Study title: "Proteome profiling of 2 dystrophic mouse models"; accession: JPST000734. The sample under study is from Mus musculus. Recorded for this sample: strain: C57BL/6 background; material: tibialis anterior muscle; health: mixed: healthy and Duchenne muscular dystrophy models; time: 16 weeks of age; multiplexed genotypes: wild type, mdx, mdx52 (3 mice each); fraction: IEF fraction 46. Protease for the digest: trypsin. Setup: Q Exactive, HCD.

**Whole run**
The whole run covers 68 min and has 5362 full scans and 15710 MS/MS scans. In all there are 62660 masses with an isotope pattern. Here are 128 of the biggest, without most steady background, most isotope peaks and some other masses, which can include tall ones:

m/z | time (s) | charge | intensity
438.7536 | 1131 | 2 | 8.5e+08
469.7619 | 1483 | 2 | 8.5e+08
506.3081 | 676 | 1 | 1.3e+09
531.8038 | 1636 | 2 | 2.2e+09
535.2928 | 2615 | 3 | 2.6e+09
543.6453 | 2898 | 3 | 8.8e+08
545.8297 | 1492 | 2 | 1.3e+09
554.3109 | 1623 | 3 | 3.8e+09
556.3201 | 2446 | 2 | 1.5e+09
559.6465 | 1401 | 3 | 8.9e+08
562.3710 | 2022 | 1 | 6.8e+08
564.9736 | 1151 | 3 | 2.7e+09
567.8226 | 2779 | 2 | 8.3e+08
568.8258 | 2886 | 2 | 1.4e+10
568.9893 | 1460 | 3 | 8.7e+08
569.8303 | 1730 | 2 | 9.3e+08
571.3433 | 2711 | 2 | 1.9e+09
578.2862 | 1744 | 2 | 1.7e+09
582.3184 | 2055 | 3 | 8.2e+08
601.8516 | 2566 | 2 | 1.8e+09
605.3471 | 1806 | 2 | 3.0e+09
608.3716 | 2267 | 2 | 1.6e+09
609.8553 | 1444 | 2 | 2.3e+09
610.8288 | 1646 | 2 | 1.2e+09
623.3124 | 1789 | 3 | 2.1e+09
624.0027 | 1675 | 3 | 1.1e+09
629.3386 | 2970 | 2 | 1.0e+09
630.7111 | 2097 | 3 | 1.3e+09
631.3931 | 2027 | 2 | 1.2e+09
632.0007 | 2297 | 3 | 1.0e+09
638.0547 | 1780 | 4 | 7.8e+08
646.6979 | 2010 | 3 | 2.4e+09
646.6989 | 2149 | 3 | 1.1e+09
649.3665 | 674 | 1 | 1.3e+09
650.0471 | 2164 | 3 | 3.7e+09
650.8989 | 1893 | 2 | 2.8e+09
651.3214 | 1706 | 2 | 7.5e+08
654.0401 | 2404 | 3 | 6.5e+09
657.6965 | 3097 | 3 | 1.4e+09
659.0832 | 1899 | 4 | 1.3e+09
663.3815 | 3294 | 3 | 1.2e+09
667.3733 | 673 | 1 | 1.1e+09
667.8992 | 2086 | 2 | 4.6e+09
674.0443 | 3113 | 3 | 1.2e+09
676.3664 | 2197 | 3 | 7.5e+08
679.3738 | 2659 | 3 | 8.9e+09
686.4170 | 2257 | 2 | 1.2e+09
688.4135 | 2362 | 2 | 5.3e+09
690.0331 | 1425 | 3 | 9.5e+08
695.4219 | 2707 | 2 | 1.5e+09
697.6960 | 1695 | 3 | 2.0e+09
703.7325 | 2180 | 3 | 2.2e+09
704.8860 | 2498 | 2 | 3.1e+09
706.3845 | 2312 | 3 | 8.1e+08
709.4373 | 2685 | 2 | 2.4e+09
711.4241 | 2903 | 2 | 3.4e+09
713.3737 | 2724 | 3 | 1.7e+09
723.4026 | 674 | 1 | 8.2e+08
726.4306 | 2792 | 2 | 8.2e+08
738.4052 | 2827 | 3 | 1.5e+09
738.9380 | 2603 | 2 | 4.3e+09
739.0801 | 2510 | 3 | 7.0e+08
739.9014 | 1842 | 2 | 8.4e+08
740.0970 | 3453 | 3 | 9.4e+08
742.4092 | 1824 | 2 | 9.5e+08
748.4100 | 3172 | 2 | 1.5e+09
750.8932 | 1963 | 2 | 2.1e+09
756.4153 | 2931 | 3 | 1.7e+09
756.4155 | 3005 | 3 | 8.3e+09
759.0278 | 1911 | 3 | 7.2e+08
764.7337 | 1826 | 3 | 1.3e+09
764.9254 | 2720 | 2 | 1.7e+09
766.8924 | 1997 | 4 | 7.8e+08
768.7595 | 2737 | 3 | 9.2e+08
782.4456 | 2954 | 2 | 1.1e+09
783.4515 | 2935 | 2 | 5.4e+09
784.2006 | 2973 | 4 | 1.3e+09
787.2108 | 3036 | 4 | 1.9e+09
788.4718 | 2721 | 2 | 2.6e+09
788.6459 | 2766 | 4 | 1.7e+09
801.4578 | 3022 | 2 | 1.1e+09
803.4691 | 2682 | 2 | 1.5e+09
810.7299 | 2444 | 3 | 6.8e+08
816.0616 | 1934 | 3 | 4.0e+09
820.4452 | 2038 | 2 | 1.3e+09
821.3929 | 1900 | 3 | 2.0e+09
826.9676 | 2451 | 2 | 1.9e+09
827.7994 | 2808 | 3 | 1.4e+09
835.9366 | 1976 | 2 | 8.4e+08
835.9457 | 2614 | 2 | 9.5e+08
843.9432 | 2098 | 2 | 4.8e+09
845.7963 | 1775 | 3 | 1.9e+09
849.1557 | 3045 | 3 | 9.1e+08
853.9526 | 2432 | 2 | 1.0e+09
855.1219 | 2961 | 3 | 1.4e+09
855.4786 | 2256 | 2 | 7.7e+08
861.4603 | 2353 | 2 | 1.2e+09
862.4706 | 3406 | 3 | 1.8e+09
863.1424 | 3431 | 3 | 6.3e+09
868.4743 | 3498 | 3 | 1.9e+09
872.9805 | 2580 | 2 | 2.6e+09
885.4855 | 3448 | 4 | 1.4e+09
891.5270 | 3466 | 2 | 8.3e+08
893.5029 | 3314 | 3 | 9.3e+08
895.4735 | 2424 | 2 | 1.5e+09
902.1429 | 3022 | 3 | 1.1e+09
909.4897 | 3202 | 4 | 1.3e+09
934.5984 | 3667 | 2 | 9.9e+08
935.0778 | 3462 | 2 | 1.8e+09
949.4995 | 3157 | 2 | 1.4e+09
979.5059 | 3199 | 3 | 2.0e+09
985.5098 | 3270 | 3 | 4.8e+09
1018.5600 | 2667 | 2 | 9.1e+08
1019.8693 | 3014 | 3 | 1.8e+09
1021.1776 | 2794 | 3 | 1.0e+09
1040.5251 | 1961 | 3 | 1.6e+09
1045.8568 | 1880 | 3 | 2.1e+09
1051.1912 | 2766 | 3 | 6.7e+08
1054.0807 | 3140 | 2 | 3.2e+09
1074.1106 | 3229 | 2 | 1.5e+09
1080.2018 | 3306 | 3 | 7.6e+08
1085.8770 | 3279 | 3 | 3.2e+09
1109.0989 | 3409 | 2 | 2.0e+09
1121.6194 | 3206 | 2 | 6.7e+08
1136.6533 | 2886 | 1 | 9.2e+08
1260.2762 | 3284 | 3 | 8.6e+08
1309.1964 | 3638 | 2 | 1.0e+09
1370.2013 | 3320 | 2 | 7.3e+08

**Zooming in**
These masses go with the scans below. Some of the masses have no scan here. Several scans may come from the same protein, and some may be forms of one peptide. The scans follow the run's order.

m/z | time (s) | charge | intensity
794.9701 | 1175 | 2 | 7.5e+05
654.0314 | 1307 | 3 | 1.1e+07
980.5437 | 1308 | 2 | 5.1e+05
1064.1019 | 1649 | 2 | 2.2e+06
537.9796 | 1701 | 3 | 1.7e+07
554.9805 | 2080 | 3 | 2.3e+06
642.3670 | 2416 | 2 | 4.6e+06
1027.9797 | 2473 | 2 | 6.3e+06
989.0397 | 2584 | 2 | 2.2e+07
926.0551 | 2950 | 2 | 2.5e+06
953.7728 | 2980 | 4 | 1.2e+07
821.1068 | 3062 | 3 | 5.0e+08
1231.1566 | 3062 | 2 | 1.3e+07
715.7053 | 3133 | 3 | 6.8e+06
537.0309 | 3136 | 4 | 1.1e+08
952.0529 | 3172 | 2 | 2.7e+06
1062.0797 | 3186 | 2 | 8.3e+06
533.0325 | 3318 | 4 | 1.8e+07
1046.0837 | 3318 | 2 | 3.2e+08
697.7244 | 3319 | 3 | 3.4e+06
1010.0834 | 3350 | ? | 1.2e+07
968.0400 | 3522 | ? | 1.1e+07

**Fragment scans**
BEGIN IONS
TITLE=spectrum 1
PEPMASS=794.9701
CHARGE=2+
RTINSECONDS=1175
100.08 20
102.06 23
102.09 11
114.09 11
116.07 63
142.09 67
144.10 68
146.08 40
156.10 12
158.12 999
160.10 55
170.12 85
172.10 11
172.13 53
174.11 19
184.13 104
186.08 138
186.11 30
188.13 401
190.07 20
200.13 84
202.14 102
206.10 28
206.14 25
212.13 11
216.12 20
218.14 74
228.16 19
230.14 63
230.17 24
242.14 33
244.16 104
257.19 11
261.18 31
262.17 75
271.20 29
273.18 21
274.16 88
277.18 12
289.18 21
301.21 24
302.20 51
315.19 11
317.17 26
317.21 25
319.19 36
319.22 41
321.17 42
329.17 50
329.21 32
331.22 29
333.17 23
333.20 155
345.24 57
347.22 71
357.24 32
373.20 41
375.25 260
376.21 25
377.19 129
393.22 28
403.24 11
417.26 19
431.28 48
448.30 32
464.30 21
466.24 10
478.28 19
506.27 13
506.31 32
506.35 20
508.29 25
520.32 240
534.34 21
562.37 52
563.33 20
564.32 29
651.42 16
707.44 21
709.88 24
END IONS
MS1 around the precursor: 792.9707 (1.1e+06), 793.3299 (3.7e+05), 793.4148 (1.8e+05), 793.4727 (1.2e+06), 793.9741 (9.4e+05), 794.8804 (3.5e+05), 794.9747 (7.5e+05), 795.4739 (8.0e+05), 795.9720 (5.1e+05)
Rank 1: no reliable match

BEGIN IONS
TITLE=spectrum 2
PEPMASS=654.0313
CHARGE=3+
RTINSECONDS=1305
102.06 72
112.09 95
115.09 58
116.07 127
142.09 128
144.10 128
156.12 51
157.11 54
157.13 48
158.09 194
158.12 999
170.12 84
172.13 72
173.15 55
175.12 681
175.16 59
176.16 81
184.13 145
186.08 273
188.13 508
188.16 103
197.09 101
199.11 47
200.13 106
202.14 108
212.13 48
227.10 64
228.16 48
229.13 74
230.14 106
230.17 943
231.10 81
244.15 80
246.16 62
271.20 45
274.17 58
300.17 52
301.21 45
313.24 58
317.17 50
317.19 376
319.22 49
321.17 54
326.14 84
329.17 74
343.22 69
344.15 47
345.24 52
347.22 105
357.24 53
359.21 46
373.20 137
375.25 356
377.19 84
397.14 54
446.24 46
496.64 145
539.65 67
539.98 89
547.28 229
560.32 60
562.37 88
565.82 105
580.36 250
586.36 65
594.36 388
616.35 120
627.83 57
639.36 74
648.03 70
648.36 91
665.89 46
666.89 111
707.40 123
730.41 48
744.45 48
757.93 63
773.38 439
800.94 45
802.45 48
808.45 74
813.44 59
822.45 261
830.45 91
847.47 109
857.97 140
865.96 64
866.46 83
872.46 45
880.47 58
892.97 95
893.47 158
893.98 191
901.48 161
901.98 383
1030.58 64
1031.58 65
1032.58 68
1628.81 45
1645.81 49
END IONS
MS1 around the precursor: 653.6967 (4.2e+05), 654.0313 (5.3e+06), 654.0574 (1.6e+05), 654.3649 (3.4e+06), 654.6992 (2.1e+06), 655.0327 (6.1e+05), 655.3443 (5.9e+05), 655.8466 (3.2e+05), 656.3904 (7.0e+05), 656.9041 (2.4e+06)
Rank 1: (+42.01)-ATEEK(+229.16)K(+229.16)PETEAAR, 99%
Protein: WD repeat-containing protein 5 (Wdr5, P61965)
Explained peaks: 102.06 [imm(E)] | 112.09 [imm(R-17)] | 157.11 [y1-18] | 158.09 [y1-17] | 175.12 [y1] | 197.09 [b2-18] | 229.13 [y2-17] | 230.17 [whole tag] | 246.16 [y2] | 300.17 [y3-17] | 317.19 [y3] | 326.14 [b3-18] | 344.15 [b3] | 446.24 [y4] | 539.65 [y10^3] | 539.98 [y10^3+i] | 547.28 [y5] | 565.82 [y8^2] | 594.36 [b6^2] | 616.35 [y12^3] | 648.03 [prec-18^3] | 648.36 [prec-18^3+i] | 707.40 [b8^2] | 744.45 [y9^2] | 757.93 [b9^2] | 773.38 [y7] | 802.45 [a5] | 813.44 [b10-18^2] | 822.45 [b10^2] | 830.45 [b5] | 857.97 [b11^2]

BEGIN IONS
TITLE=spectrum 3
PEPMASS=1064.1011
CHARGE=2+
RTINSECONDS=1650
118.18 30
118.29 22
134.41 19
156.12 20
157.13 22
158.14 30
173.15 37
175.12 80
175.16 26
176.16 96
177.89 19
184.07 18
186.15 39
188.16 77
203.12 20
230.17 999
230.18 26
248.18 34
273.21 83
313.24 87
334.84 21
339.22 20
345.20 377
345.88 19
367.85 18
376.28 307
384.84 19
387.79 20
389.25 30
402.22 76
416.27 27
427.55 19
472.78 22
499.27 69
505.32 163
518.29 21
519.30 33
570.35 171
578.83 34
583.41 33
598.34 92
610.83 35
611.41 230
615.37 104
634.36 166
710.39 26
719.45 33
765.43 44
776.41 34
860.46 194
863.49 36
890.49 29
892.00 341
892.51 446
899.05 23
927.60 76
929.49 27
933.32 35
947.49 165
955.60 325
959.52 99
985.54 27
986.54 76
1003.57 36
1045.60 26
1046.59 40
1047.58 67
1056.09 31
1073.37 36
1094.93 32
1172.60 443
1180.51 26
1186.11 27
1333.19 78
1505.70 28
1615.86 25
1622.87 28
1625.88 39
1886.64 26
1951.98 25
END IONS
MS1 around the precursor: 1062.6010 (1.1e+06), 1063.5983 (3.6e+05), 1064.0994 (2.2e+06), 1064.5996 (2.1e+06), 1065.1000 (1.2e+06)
Rank 1: (+229.16)-DGPVK(+229.16)PQSPEEEK(+229.16), 99%
Protein: Zinc transporter SLC39A7 (Slc39a7, Q31125)
Explained peaks: 230.17 [whole tag] | 345.20 [b1] | 376.28 [y1] | 402.22 [b2] | 499.27 [b3] | 505.32 [y2] | 570.35 [a4] | 598.34 [b4] | 611.41 [int(GPVK(+229.16))] | 634.36 [y3] | 765.43 [y9^2] | 860.46 [y5] | 863.49 [y11^2] | 892.00 [y12^2] | 892.51 [y12^2+i] | 927.60 [a5] | 929.49 [y6-18] | 947.49 [y6] | 955.60 [b5] | 1172.60 [y8] | 1622.87 [b11]

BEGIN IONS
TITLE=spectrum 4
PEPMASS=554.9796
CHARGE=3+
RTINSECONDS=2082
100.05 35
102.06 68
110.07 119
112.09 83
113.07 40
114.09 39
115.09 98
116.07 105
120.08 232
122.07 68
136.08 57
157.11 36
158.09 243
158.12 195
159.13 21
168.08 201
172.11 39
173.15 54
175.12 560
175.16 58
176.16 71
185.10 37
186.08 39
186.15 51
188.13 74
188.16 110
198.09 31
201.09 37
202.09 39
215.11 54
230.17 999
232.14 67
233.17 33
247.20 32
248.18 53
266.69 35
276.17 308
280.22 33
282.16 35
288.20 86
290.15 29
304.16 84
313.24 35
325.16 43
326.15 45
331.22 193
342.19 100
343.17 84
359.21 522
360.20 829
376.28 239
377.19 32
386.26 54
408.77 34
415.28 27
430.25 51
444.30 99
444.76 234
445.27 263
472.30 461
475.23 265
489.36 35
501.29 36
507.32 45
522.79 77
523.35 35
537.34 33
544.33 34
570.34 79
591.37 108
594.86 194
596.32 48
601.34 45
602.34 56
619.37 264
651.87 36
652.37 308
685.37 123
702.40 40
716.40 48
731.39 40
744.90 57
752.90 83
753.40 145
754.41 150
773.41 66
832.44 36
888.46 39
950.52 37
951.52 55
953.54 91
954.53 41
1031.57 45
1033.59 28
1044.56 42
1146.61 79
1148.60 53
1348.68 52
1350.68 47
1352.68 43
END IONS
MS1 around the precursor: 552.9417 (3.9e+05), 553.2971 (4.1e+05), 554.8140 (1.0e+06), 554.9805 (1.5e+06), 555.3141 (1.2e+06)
Rank 1: (+229.16)-ELFPK(+229.16)DDQGR, 99%
Protein: Aldose reductase-related protein 2 (Akr1b8, P45377)
Explained peaks: 102.06 [imm(E)] | 112.09 [imm(R-17)] | 120.08 [imm(F)] | 157.11 [y1-18] | 158.09 [y1-17] | 175.12 [y1] | 215.11 [y2-17] | 230.17 [whole tag] | 232.14 [y2] | 331.22 [a1] | 342.19 [y3-18] | 343.17 [y3-17] | 359.21 [b1] | 360.20 [y3] | 444.30 [a2] | 472.30 [b2] | 475.23 [y4] | 522.79 [y7^2] | 537.34 [b5^2] | 570.34 [int(PK(+229.16)D)] | 591.37 [a3] | 594.86 [b6^2] | 596.32 [y8^2] | 619.37 [b3] | 652.37 [b7^2] | 685.37 [int(PK(+229.16)DD)] | 716.40 [b8^2] | 1044.56 [y7]

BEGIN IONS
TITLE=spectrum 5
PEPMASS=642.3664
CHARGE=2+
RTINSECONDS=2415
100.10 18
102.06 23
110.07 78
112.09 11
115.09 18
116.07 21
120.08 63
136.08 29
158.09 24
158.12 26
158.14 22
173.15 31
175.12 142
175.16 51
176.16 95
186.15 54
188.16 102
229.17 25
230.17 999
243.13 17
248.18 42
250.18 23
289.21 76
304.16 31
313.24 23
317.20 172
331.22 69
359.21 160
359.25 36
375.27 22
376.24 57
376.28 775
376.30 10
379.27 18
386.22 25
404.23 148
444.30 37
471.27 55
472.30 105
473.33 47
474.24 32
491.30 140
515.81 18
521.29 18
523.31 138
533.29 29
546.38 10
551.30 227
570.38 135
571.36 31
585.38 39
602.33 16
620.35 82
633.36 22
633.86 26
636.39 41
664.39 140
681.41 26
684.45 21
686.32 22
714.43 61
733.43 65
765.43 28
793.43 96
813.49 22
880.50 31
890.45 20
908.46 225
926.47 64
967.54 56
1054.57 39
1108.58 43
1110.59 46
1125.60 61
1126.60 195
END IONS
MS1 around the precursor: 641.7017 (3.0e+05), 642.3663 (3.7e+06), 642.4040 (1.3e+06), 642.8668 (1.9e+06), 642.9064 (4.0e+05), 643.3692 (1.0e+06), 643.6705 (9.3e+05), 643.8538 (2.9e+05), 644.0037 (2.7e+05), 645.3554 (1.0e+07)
Rank 1: (+229.16)-SSFLEDK(+229.16), 99%
Protein: Microtubule-associated protein 1A (Map1a, Q9QYR6)
Explained peaks: 102.06 [imm(E)] | 120.08 [imm(F)] | 230.17 [whole tag] | 243.13 [int(LE)] | 289.21 [a1] | 317.20 [b1] | 359.25 [y1-17] | 376.24 [a2] | 376.28 [y1] | 386.22 [b2-18] | 404.23 [b2] | 491.30 [y2] | 523.31 [a3] | 533.29 [b3-18] | 551.30 [b3] | 602.33 [y3-18] | 620.35 [y3] | 633.36 [prec-18^2] | 633.86 [prec-18^2+i] | 636.39 [a4] | 664.39 [b4] | 733.43 [y4] | 765.43 [a5] | 793.43 [b5] | 880.50 [y5] | 890.45 [b6-18] | 908.46 [b6] | 967.54 [y6]

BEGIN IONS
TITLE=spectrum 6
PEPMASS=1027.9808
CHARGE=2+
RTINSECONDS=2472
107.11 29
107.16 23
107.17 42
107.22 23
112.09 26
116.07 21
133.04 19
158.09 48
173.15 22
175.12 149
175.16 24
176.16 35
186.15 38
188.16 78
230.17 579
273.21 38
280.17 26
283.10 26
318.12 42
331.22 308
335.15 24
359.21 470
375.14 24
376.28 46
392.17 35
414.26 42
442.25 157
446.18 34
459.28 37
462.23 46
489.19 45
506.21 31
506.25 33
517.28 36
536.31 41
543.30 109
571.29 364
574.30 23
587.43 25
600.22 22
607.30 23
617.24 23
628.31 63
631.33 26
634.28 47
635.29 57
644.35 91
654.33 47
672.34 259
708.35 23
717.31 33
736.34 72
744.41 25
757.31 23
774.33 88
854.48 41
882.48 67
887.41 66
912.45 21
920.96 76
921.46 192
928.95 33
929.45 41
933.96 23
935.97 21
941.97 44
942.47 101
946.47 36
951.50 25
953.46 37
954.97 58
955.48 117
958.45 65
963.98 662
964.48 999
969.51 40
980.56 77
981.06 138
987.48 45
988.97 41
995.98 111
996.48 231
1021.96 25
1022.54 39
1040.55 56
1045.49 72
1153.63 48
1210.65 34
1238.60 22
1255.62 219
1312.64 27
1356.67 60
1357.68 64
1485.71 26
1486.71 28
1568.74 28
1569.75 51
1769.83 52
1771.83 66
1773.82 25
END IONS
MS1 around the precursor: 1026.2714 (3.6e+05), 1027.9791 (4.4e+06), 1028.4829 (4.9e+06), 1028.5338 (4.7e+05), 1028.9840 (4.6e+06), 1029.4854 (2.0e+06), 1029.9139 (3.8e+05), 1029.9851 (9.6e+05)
Rank 1: (+229.16)-EM(+15.99)ETPLSALGM(+15.99)QNGC(+57.02)R, 99%
Protein: BAG family molecular chaperone regulator 1 (Bag1, Q60739)
Explained peaks: 112.09 [imm(R-17)] | 133.04 [imm(C(cam))] | 158.09 [y1-17] | 175.12 [y1] | 230.17 [whole tag] | 318.12 [y2-17] | 331.22 [a1] | 335.15 [y2] | 359.21 [b1] | 375.14 [y3-17] | 392.17 [y3] | 442.25 [b2-64] | 489.19 [y4-17] | 506.21 [y4] | 506.25 [b2] | 571.29 [b3-64] | 607.30 [a3] | 617.24 [y5-17] | 634.28 [y5] | 635.29 [b3] | 672.34 [b4-64] | 708.35 [a4] | 717.31 [y6-64] | 736.34 [b4] | 774.33 [y7-64] | 882.48 [b6-64] | 887.41 [y8-64] | 946.47 [b6] | 958.45 [y9-64] | 969.51 [b7-64] | 995.98 [prec-64^2] | 996.48 [prec-64^2+i] | 1040.55 [b8-64] | 1045.49 [y10-64] | 1153.63 [b9-64] | 1210.65 [b10-64] | 1255.62 [y12-64] | 1356.67 [y13-64] | 1357.68 [y13-64+i] | 1485.71 [y14-64] | 1486.71 [y14-64+i]
Probable second peptide in the scan: (+229.16)-ETNGLSGSSVVMEC(+57.02)K(+229.16) (2+), giving 376.28 [y1] | 536.31 [y2] | 574.30 [b3] | 631.33 [b4] | 744.41 [b5] | 1312.64 [y10]

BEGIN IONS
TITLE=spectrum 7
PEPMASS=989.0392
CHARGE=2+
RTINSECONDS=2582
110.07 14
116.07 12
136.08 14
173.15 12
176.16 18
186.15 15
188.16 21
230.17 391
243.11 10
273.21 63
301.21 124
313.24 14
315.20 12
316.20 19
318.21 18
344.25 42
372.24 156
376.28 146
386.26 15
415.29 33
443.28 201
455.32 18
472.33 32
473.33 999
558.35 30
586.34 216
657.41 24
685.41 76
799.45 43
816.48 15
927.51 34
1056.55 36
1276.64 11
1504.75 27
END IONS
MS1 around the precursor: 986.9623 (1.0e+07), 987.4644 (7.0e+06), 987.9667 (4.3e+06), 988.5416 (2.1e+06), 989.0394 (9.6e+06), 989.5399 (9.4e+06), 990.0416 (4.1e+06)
Rank 1: (+229.16)-AAAE(+14.02)VNQEYGLDPK(+229.16), 90%
Protein: Fumarate hydratase, mitochondrial (Fh, P97807)
Explained peaks: 136.08 [imm(Y)] | 230.17 [whole tag] | 243.11 [int(NQ)] | 273.21 [a1] | 301.21 [b1] | 344.25 [a2] | 372.24 [b2] | 376.28 [y1] | 415.29 [a3] | 443.28 [b3] | 455.32 [y2-18] | 473.33 [y2] | 558.35 [a4] | 586.34 [b4] | 657.41 [a5] | 685.41 [b5] | 799.45 [b6] | 927.51 [b7] | 1056.55 [b8] | 1276.64 [b10] | 1504.75 [b12]

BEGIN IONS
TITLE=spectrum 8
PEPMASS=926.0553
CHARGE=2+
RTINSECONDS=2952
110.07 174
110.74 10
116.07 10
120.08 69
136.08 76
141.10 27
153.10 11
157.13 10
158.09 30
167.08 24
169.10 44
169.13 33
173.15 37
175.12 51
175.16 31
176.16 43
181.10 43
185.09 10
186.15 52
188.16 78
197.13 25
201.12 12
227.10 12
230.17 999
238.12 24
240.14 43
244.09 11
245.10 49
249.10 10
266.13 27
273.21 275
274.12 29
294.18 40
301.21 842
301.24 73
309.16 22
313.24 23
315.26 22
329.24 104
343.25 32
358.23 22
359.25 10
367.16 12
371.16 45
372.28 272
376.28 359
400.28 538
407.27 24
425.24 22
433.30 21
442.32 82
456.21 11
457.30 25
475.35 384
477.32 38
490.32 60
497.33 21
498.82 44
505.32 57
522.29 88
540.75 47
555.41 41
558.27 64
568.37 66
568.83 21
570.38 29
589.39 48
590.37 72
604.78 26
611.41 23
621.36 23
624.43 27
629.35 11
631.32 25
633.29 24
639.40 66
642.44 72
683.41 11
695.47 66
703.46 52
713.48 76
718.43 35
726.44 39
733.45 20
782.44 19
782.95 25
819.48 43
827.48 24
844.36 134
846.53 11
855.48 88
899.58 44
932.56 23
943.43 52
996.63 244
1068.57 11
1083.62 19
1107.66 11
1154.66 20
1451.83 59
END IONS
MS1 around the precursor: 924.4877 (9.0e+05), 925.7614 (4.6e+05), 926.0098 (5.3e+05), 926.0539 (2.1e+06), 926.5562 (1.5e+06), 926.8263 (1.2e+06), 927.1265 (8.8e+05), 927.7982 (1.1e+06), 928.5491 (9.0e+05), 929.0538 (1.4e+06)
Rank 1: none found

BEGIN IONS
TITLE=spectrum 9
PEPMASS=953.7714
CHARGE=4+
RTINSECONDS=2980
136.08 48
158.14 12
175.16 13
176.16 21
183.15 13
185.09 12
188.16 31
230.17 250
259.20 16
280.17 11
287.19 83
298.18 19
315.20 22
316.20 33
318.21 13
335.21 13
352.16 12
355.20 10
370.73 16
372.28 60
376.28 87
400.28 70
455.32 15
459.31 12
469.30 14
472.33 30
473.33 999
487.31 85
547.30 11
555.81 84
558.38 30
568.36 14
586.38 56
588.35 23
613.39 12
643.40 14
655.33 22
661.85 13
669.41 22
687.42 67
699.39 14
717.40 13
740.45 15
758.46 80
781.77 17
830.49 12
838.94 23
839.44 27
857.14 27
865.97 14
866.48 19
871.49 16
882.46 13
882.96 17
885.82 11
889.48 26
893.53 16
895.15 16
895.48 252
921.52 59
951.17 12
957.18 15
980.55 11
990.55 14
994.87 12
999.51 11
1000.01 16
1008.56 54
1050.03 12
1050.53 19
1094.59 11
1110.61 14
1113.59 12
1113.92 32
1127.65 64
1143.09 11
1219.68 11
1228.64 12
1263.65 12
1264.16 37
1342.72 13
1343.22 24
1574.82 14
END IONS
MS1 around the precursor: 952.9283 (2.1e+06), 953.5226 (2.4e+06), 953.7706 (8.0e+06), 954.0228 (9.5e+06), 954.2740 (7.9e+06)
Rank 1: (+229.16)-GISVTAYSPLGSPDRPSAK(+229.16)PEDPSLLEDPK(+229.16) as its M+1 isotope, 70% / (+229.16)-GISVTAYSPLGSPDR(+0.98)PSAK(+229.16)PEDPSLLEDPK(+229.16), 5%
Either deamidation, or the instrument picked a heavier isotope.
Protein: Aldose reductase-related protein 2 (Akr1b8, P45377), if the peptide is right
Explained peaks for the first candidate: 136.08 [imm(Y)] | 185.09 [int(SP)] | 230.17 [whole tag] | 259.20 [a1] | 280.17 [int(SPL-18)] | 287.19 [b1] | 298.18 [int(SPL)] | 355.20 [int(SPLG)] | 372.28 [a2] | 376.28 [y1] | 400.28 [b2] | 455.32 [y2-18] | 459.31 [a3] | 469.30 [b3-18] | 473.33 [y2] | 487.31 [b3] | 558.38 [a4] | 568.36 [b4-18] | 586.38 [b4] | 588.35 [y3] | 613.39 [int(PSAK(+229.16))] | 655.33 [int(PSLLED)] | 669.41 [b5-18] | 687.42 [b5] | 699.39 [y4-18] | 717.40 [y4] | 740.45 [b6-18] | 758.46 [b6] | 781.77 [b19^3] | 830.49 [y5] | 857.14 [b21^3] | 865.97 [b15^2] | 893.53 [a7] | 895.48 [b22^3] | 921.52 [b7] | 990.55 [b8-18] | 1008.56 [b8] | 1113.59 [b28^3] | 1113.92 [b28^3+i] | 1127.65 [y8] | 1342.72 [b22^2] | 1343.22 [b22^2+i] | 1574.82 [b14]

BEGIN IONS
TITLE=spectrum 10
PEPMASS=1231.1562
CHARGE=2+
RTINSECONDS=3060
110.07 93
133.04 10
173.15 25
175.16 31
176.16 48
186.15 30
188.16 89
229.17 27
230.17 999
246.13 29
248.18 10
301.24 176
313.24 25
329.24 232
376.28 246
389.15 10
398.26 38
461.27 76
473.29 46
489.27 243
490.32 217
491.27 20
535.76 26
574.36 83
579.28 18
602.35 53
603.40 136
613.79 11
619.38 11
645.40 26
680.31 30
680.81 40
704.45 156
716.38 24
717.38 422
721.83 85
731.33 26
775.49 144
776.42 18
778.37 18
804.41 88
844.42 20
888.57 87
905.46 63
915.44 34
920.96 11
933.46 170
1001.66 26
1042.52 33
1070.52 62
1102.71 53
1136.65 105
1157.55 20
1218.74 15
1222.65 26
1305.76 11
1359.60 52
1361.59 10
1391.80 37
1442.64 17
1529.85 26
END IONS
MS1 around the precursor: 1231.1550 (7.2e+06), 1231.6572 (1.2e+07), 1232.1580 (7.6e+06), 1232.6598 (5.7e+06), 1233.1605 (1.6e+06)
Rank 1: (+229.16)-VC(+57.02)IDSEHSSDTLLATLNK(+229.16), 99%
Protein: Copper transport protein ATOX1 (Atox1, O08997)
Explained peaks: 110.07 [imm(H)] | 133.04 [imm(C(cam))] | 230.17 [whole tag] | 301.24 [a1] | 329.24 [b1] | 376.28 [y1] | 389.15 [int(C(+57.02)ID)] | 461.27 [a2] | 473.29 [y2-17] | 489.27 [b2] | 490.32 [y2] | 574.36 [a3] | 602.35 [b3] | 603.40 [y3] | 613.79 [b9-18^2] | 680.31 [b10^2] | 680.81 [b10^2+i] | 704.45 [y4] | 717.38 [b4] | 721.83 [b11-18^2] | 775.49 [y5] | 776.42 [a5] | 778.37 [b12-18^2] | 804.41 [b5] | 888.57 [y6] | 905.46 [a6] | 915.44 [b6-18] | 920.96 [b15-18^2] | 933.46 [b6] | 1001.66 [y7] | 1042.52 [a7] | 1070.52 [b7] | 1102.71 [y8] | 1157.55 [b8] | 1222.65 [prec-17^2] | 1359.60 [b10] | 1391.80 [y11] | 1442.64 [b11-18]

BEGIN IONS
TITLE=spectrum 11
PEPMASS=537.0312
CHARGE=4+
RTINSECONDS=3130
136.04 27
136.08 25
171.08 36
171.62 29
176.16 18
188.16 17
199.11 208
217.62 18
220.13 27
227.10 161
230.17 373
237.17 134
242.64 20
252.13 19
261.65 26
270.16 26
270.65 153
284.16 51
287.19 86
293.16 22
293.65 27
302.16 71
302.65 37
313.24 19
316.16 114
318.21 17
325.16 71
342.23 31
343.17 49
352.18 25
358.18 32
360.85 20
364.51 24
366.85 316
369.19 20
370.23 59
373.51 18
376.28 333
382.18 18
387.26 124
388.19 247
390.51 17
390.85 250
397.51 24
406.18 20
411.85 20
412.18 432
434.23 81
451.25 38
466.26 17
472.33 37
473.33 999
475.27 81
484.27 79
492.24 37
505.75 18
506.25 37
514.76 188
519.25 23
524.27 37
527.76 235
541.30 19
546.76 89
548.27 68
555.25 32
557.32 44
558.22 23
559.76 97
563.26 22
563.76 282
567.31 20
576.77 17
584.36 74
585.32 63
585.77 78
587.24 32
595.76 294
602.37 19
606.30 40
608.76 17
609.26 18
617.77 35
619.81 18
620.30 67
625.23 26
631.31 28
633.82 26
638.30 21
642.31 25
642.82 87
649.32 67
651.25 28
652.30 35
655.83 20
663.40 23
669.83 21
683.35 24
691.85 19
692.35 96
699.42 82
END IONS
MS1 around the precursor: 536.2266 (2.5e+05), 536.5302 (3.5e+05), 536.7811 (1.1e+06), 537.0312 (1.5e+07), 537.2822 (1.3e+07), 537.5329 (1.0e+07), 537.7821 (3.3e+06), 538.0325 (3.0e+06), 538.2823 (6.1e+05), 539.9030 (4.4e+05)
Rank 1: (+229.16)-GM(+15.99)NTLVGYDLVPEPK(+229.16) with a calcium ion in place of two protons (+37.947 Da) (unlocalised), 90%
Protein: Cytochrome c oxidase subunit 5A, mitochondrial (Cox5a, P12787)
Explained peaks: 136.08 [imm(Y)] | 230.17 [whole tag] | 237.17 [y2^2] | 287.19 [b1] | 369.19 [y4^2] | 370.23 [b2-64] | 376.28 [y1] | 434.23 [b2] | 466.26 [y6-18^2] | 473.33 [y2] | 475.27 [y6^2] | 484.27 [b3-64] | 524.27 [y7-17^2] | 548.27 [b3] | 585.32 [b4-64] | 631.31 [b4-18] | 633.82 [y9-18^2] | 642.82 [y9^2] | 649.32 [b4] | 683.35 [y10-18^2] | 692.35 [y10^2]

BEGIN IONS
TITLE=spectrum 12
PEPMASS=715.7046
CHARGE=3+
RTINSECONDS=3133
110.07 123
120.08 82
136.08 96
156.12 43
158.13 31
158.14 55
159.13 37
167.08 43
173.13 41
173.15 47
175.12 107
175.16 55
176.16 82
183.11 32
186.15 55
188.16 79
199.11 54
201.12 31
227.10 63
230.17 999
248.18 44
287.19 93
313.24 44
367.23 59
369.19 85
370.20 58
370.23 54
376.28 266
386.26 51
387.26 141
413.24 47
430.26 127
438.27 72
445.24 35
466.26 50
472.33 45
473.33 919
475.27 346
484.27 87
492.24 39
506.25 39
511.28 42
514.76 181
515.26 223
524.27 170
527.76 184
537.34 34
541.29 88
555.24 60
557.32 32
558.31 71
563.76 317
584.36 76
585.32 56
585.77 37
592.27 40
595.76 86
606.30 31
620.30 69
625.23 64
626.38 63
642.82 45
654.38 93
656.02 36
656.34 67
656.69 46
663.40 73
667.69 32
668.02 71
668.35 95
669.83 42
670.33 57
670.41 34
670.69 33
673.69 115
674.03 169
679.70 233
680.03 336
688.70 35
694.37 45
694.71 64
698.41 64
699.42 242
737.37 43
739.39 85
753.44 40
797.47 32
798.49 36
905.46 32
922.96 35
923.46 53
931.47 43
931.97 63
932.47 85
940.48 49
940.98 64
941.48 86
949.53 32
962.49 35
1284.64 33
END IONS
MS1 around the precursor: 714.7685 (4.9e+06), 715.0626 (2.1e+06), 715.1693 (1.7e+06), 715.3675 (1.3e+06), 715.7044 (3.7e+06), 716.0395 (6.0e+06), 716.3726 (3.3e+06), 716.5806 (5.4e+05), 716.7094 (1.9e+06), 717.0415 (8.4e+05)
Same neutral mass and time as scan 11, whose y2, y4^2, y6^2 and y9^2 are here too. So it is probably the same peptide, although on its own this scan gives no match.
Rank 1: no reliable match

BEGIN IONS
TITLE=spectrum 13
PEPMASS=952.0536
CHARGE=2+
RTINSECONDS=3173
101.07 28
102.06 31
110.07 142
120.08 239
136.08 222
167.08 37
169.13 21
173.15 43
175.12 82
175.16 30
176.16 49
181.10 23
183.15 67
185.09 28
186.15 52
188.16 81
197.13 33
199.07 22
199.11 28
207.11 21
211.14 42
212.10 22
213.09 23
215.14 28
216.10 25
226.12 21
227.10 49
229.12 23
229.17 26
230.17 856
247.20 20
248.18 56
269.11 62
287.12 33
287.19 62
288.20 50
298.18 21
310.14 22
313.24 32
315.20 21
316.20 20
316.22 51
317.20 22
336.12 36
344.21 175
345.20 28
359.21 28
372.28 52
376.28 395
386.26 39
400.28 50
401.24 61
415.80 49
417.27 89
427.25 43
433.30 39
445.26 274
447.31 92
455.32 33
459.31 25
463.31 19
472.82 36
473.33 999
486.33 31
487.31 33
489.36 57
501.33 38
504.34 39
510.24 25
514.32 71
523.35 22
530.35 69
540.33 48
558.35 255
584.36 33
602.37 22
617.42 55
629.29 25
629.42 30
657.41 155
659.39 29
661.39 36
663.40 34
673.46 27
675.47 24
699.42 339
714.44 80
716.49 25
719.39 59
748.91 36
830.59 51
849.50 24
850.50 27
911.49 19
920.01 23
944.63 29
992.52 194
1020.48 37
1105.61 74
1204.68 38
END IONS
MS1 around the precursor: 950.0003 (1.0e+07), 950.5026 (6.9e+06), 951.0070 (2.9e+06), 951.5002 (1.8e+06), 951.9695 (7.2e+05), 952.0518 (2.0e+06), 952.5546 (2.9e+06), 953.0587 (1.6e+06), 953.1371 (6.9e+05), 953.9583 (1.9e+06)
Rank 1: (+229.16)-NTLVGYDLVPEPK(+229.16), 99%
Protein: Cytochrome c oxidase subunit 5A, mitochondrial (Cox5a, P12787)
Explained peaks: 102.06 [imm(E)] | 136.08 [imm(Y)] | 169.13 [int(VP-28)] | 197.13 [int(VP)] | 199.11 [int(PE-28)] | 215.14 [int(TL)] | 227.10 [int(PE)] | 229.12 [int(DL)] | 230.17 [whole tag] | 316.22 [a1] | 336.12 [int(GYD)] | 344.21 [b1] | 376.28 [y1] | 417.27 [a2] | 427.25 [b2-18] | 445.26 [b2] | 455.32 [y2-18] | 473.33 [y2] | 530.35 [a3] | 540.33 [b3-18] | 558.35 [b3] | 584.36 [y3-18] | 602.37 [y3] | 629.42 [a4] | 657.41 [b4] | 699.42 [y4] | 714.44 [b5] | 992.52 [b7] | 1105.61 [b8] | 1204.68 [b9]

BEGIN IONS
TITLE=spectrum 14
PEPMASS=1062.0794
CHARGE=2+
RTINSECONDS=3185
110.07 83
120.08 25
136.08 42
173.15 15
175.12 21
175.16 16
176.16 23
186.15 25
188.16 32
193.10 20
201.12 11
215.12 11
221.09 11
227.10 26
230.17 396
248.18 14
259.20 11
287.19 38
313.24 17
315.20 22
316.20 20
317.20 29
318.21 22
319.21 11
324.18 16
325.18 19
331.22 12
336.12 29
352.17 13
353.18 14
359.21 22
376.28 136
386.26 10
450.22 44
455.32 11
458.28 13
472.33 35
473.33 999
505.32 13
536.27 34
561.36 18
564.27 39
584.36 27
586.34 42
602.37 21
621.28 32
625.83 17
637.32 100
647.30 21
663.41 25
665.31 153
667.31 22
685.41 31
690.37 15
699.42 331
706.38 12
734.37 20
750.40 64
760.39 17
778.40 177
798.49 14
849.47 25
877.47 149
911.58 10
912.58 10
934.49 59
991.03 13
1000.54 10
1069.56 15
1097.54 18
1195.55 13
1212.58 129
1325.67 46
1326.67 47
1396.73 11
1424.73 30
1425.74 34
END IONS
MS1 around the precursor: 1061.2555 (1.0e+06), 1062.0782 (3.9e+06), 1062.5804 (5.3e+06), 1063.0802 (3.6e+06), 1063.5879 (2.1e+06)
Compared with scan 13, the neutral mass is about 220.05 Da heavier. The peaks in common include that scan's y1, y2, y3 and y4. Shifted by that mass: that scan's b1 to 564.27 (b3 here), b2 to 665.31 (b4 here), b3 to 778.40 (b5 here), b4 to 877.47 (b6 here), b5 to 934.49 (b7 here).
Rank 1: (+229.16)-GM(+31.99)NTLVGYDLVPEPK(+229.16), 90%
Protein: Cytochrome c oxidase subunit 5A, mitochondrial (Cox5a, P12787)
Explained peaks: 136.08 [imm(Y)] | 193.10 [int(GY-28)] | 221.09 [int(GY)] | 227.10 [int(PE)] | 230.17 [whole tag] | 259.20 [a1] | 287.19 [b1] | 336.12 [int(GYD)] | 376.28 [y1] | 450.22 [b2] | 455.32 [y2-18] | 473.33 [y2] | 536.27 [a3] | 564.27 [b3] | 584.36 [y3-18] | 602.37 [y3] | 637.32 [a4] | 647.30 [b4-18] | 665.31 [b4] | 699.42 [y4] | 750.40 [a5] | 760.39 [b5-18] | 778.40 [b5] | 798.49 [y5] | 849.47 [a6] | 877.47 [b6] | 911.58 [y6] | 912.58 [y6+i] | 934.49 [b7] | 1069.56 [a8] | 1097.54 [b8] | 1195.55 [b9-17] | 1212.58 [b9] | 1325.67 [b10] | 1326.67 [b10+i] | 1396.73 [a11] | 1424.73 [b11] | 1425.74 [b11+i]

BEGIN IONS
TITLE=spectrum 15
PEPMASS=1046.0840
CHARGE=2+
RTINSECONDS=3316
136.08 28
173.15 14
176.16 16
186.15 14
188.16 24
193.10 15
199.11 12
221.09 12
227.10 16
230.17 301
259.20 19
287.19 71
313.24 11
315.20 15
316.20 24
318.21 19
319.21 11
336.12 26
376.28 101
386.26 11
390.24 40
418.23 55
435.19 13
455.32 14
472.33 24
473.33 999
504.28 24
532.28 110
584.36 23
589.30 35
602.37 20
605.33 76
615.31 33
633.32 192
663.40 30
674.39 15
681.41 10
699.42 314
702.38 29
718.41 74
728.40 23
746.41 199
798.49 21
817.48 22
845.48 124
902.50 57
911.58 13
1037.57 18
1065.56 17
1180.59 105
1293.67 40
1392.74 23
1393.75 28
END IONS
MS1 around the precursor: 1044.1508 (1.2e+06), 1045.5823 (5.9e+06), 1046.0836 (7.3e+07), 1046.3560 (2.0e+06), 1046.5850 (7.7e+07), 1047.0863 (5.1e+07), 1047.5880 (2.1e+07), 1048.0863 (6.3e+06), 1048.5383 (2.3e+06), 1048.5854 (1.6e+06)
Compared with scan 14, the neutral mass is about 31.99 Da lighter. Shared peaks include that scan's b1, y1, y2, y3, y4, y5 and y6. Moved by the same mass: that scan's b2 to 418.23, b3 to 532.28, b4 to 633.32, b5 to 746.41, b6 to 845.48.
Rank 1: (+229.16)-GMNTLVGYDLVPEPK(+229.16), 99%
Protein: Cytochrome c oxidase subunit 5A, mitochondrial (Cox5a, P12787)
Explained peaks: 136.08 [imm(Y)] | 193.10 [int(GY-28)] | 199.11 [int(PE-28)] | 221.09 [int(GY)] | 227.10 [int(PE)] | 230.17 [whole tag] | 259.20 [a1] | 287.19 [b1] | 336.12 [int(GYD)] | 376.28 [y1] | 390.24 [a2] | 418.23 [b2] | 435.19 [int(VGYD)] | 455.32 [y2-18] | 473.33 [y2] | 504.28 [a3] | 532.28 [b3] | 584.36 [y3-18] | 602.37 [y3] | 605.33 [a4] | 615.31 [b4-18] | 633.32 [b4] | 681.41 [y4-18] | 699.42 [y4] | 718.41 [a5] | 728.40 [b5-18] | 746.41 [b5] | 798.49 [y5] | 817.48 [a6] | 845.48 [b6] | 902.50 [b7] | 911.58 [y6] | 1037.57 [prec-17^2] | 1065.56 [b8] | 1180.59 [b9] | 1293.67 [b10] | 1392.74 [b11] | 1393.75 [b11+i]

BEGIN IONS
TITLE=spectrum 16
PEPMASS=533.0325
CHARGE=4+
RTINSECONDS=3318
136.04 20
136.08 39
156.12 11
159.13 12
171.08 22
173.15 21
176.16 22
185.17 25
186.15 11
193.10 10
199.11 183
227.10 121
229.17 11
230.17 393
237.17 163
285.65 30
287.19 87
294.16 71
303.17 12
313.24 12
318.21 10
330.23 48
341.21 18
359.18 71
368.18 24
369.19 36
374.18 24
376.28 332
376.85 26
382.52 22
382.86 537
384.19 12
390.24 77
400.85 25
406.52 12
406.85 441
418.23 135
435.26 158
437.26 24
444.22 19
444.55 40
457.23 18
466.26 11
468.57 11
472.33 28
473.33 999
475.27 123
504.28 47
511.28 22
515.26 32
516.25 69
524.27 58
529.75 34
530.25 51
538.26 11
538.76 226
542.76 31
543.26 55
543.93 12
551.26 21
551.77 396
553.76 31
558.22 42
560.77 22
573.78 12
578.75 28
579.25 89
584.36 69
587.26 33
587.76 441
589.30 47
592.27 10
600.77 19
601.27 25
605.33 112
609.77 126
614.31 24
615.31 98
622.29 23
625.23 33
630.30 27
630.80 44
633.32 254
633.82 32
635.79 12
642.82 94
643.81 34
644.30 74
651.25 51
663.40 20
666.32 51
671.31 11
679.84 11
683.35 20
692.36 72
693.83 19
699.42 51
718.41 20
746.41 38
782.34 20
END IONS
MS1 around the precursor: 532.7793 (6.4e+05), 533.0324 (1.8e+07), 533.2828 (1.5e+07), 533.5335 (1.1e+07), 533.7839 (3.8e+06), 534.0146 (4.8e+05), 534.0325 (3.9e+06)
Relative to scan 11, this peptide measures about 15.99 Da lighter. The peaks in common include scan 11's b1, y1, y2, y2^2, y9^2 and y10^2. Shifted by that mass: that scan's b2 to 418.23, b4 to 633.32.
Rank 1: (+229.16)-GMNTLVGYDLVPEPK(+229.16) plus a calcium ion in place of two protons (+37.947 Da), site not determined, 90%
Protein: Cytochrome c oxidase subunit 5A, mitochondrial (Cox5a, P12787)
Explained peaks: 136.08 [imm(Y)] | 230.17 [whole tag] | 237.17 [y2^2] | 287.19 [b1] | 341.21 [y4-18^2] | 376.28 [y1] | 390.24 [a2] | 418.23 [b2] | 473.33 [y2] | 504.28 [a3] | 524.27 [y7-17^2] | 584.36 [y3-18] | 605.33 [a4] | 614.31 [y8^2] | 615.31 [b4-18] | 633.32 [b4] | 633.82 [y9-18^2] | 642.82 [y9^2] | 683.35 [y10-18^2] | 692.36 [y10^2] | 699.42 [y4] | 718.41 [a5] | 746.41 [b5]

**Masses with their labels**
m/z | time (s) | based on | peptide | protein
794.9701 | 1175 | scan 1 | not assigned | -
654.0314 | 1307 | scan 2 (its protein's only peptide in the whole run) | (+42.01)-ATEEK(+229.16)K(+229.16)PETEAAR | Wdr5 (rests on one peptide)
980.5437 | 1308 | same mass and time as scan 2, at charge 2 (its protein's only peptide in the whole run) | (+42.01)-ATEEK(+229.16)K(+229.16)PETEAAR | Wdr5 (rests on one peptide)
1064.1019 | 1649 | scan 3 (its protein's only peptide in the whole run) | (+229.16)-DGPVK(+229.16)PQSPEEEK(+229.16) | Slc39a7 (rests on one peptide)
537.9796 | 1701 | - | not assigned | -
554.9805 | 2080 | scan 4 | (+229.16)-ELFPK(+229.16)DDQGR | Akr1b8
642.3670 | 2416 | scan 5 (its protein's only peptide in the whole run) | (+229.16)-SSFLEDK(+229.16) | Map1a (rests on one peptide)
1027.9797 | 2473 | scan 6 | (+229.16)-EM(+15.99)ETPLSALGM(+15.99)QNGC(+57.02)R | Bag1
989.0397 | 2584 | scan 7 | (+229.16)-AAAE(+14.02)VNQEYGLDPK(+229.16) | Fh
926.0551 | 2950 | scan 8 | not assigned | -
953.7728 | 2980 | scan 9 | (+229.16)-GISVTAYSPLGSPDRPSAK(+229.16)PEDPSLLEDPK(+229.16) as its M+1 isotope (uncertain) | Akr1b8, if the peptide is right
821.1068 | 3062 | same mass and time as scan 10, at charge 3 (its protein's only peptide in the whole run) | (+229.16)-VC(+57.02)IDSEHSSDTLLATLNK(+229.16) | Atox1 (rests on one peptide)
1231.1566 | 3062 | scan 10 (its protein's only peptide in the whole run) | (+229.16)-VC(+57.02)IDSEHSSDTLLATLNK(+229.16) | Atox1 (rests on one peptide)
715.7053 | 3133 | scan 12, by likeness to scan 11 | (+229.16)-GM(+15.99)NTLVGYDLVPEPK(+229.16) with a calcium ion in place of two protons (+37.947 Da); the site is not settled | Cox5a
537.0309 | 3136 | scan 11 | (+229.16)-GM(+15.99)NTLVGYDLVPEPK(+229.16) and a calcium ion in place of two protons (+37.947 Da), position not fixed by the fragments | Cox5a
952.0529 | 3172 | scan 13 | (+229.16)-NTLVGYDLVPEPK(+229.16) | Cox5a
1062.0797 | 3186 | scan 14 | (+229.16)-GM(+31.99)NTLVGYDLVPEPK(+229.16) | Cox5a
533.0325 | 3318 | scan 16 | (+229.16)-GMNTLVGYDLVPEPK(+229.16), carrying a calcium ion in place of two protons (+37.947 Da) at an undetermined site | Cox5a
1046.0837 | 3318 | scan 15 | (+229.16)-GMNTLVGYDLVPEPK(+229.16) | Cox5a
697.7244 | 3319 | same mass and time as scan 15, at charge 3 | (+229.16)-GMNTLVGYDLVPEPK(+229.16) | Cox5a
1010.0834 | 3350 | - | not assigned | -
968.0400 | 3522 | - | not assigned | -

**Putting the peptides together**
- Scans 11, 13, 14, 15 and 16: 2 peptides of Cytochrome c oxidase subunit 5A, mitochondrial (Cox5a, P12787). These scans cover residues 69-83 of its 146 residues.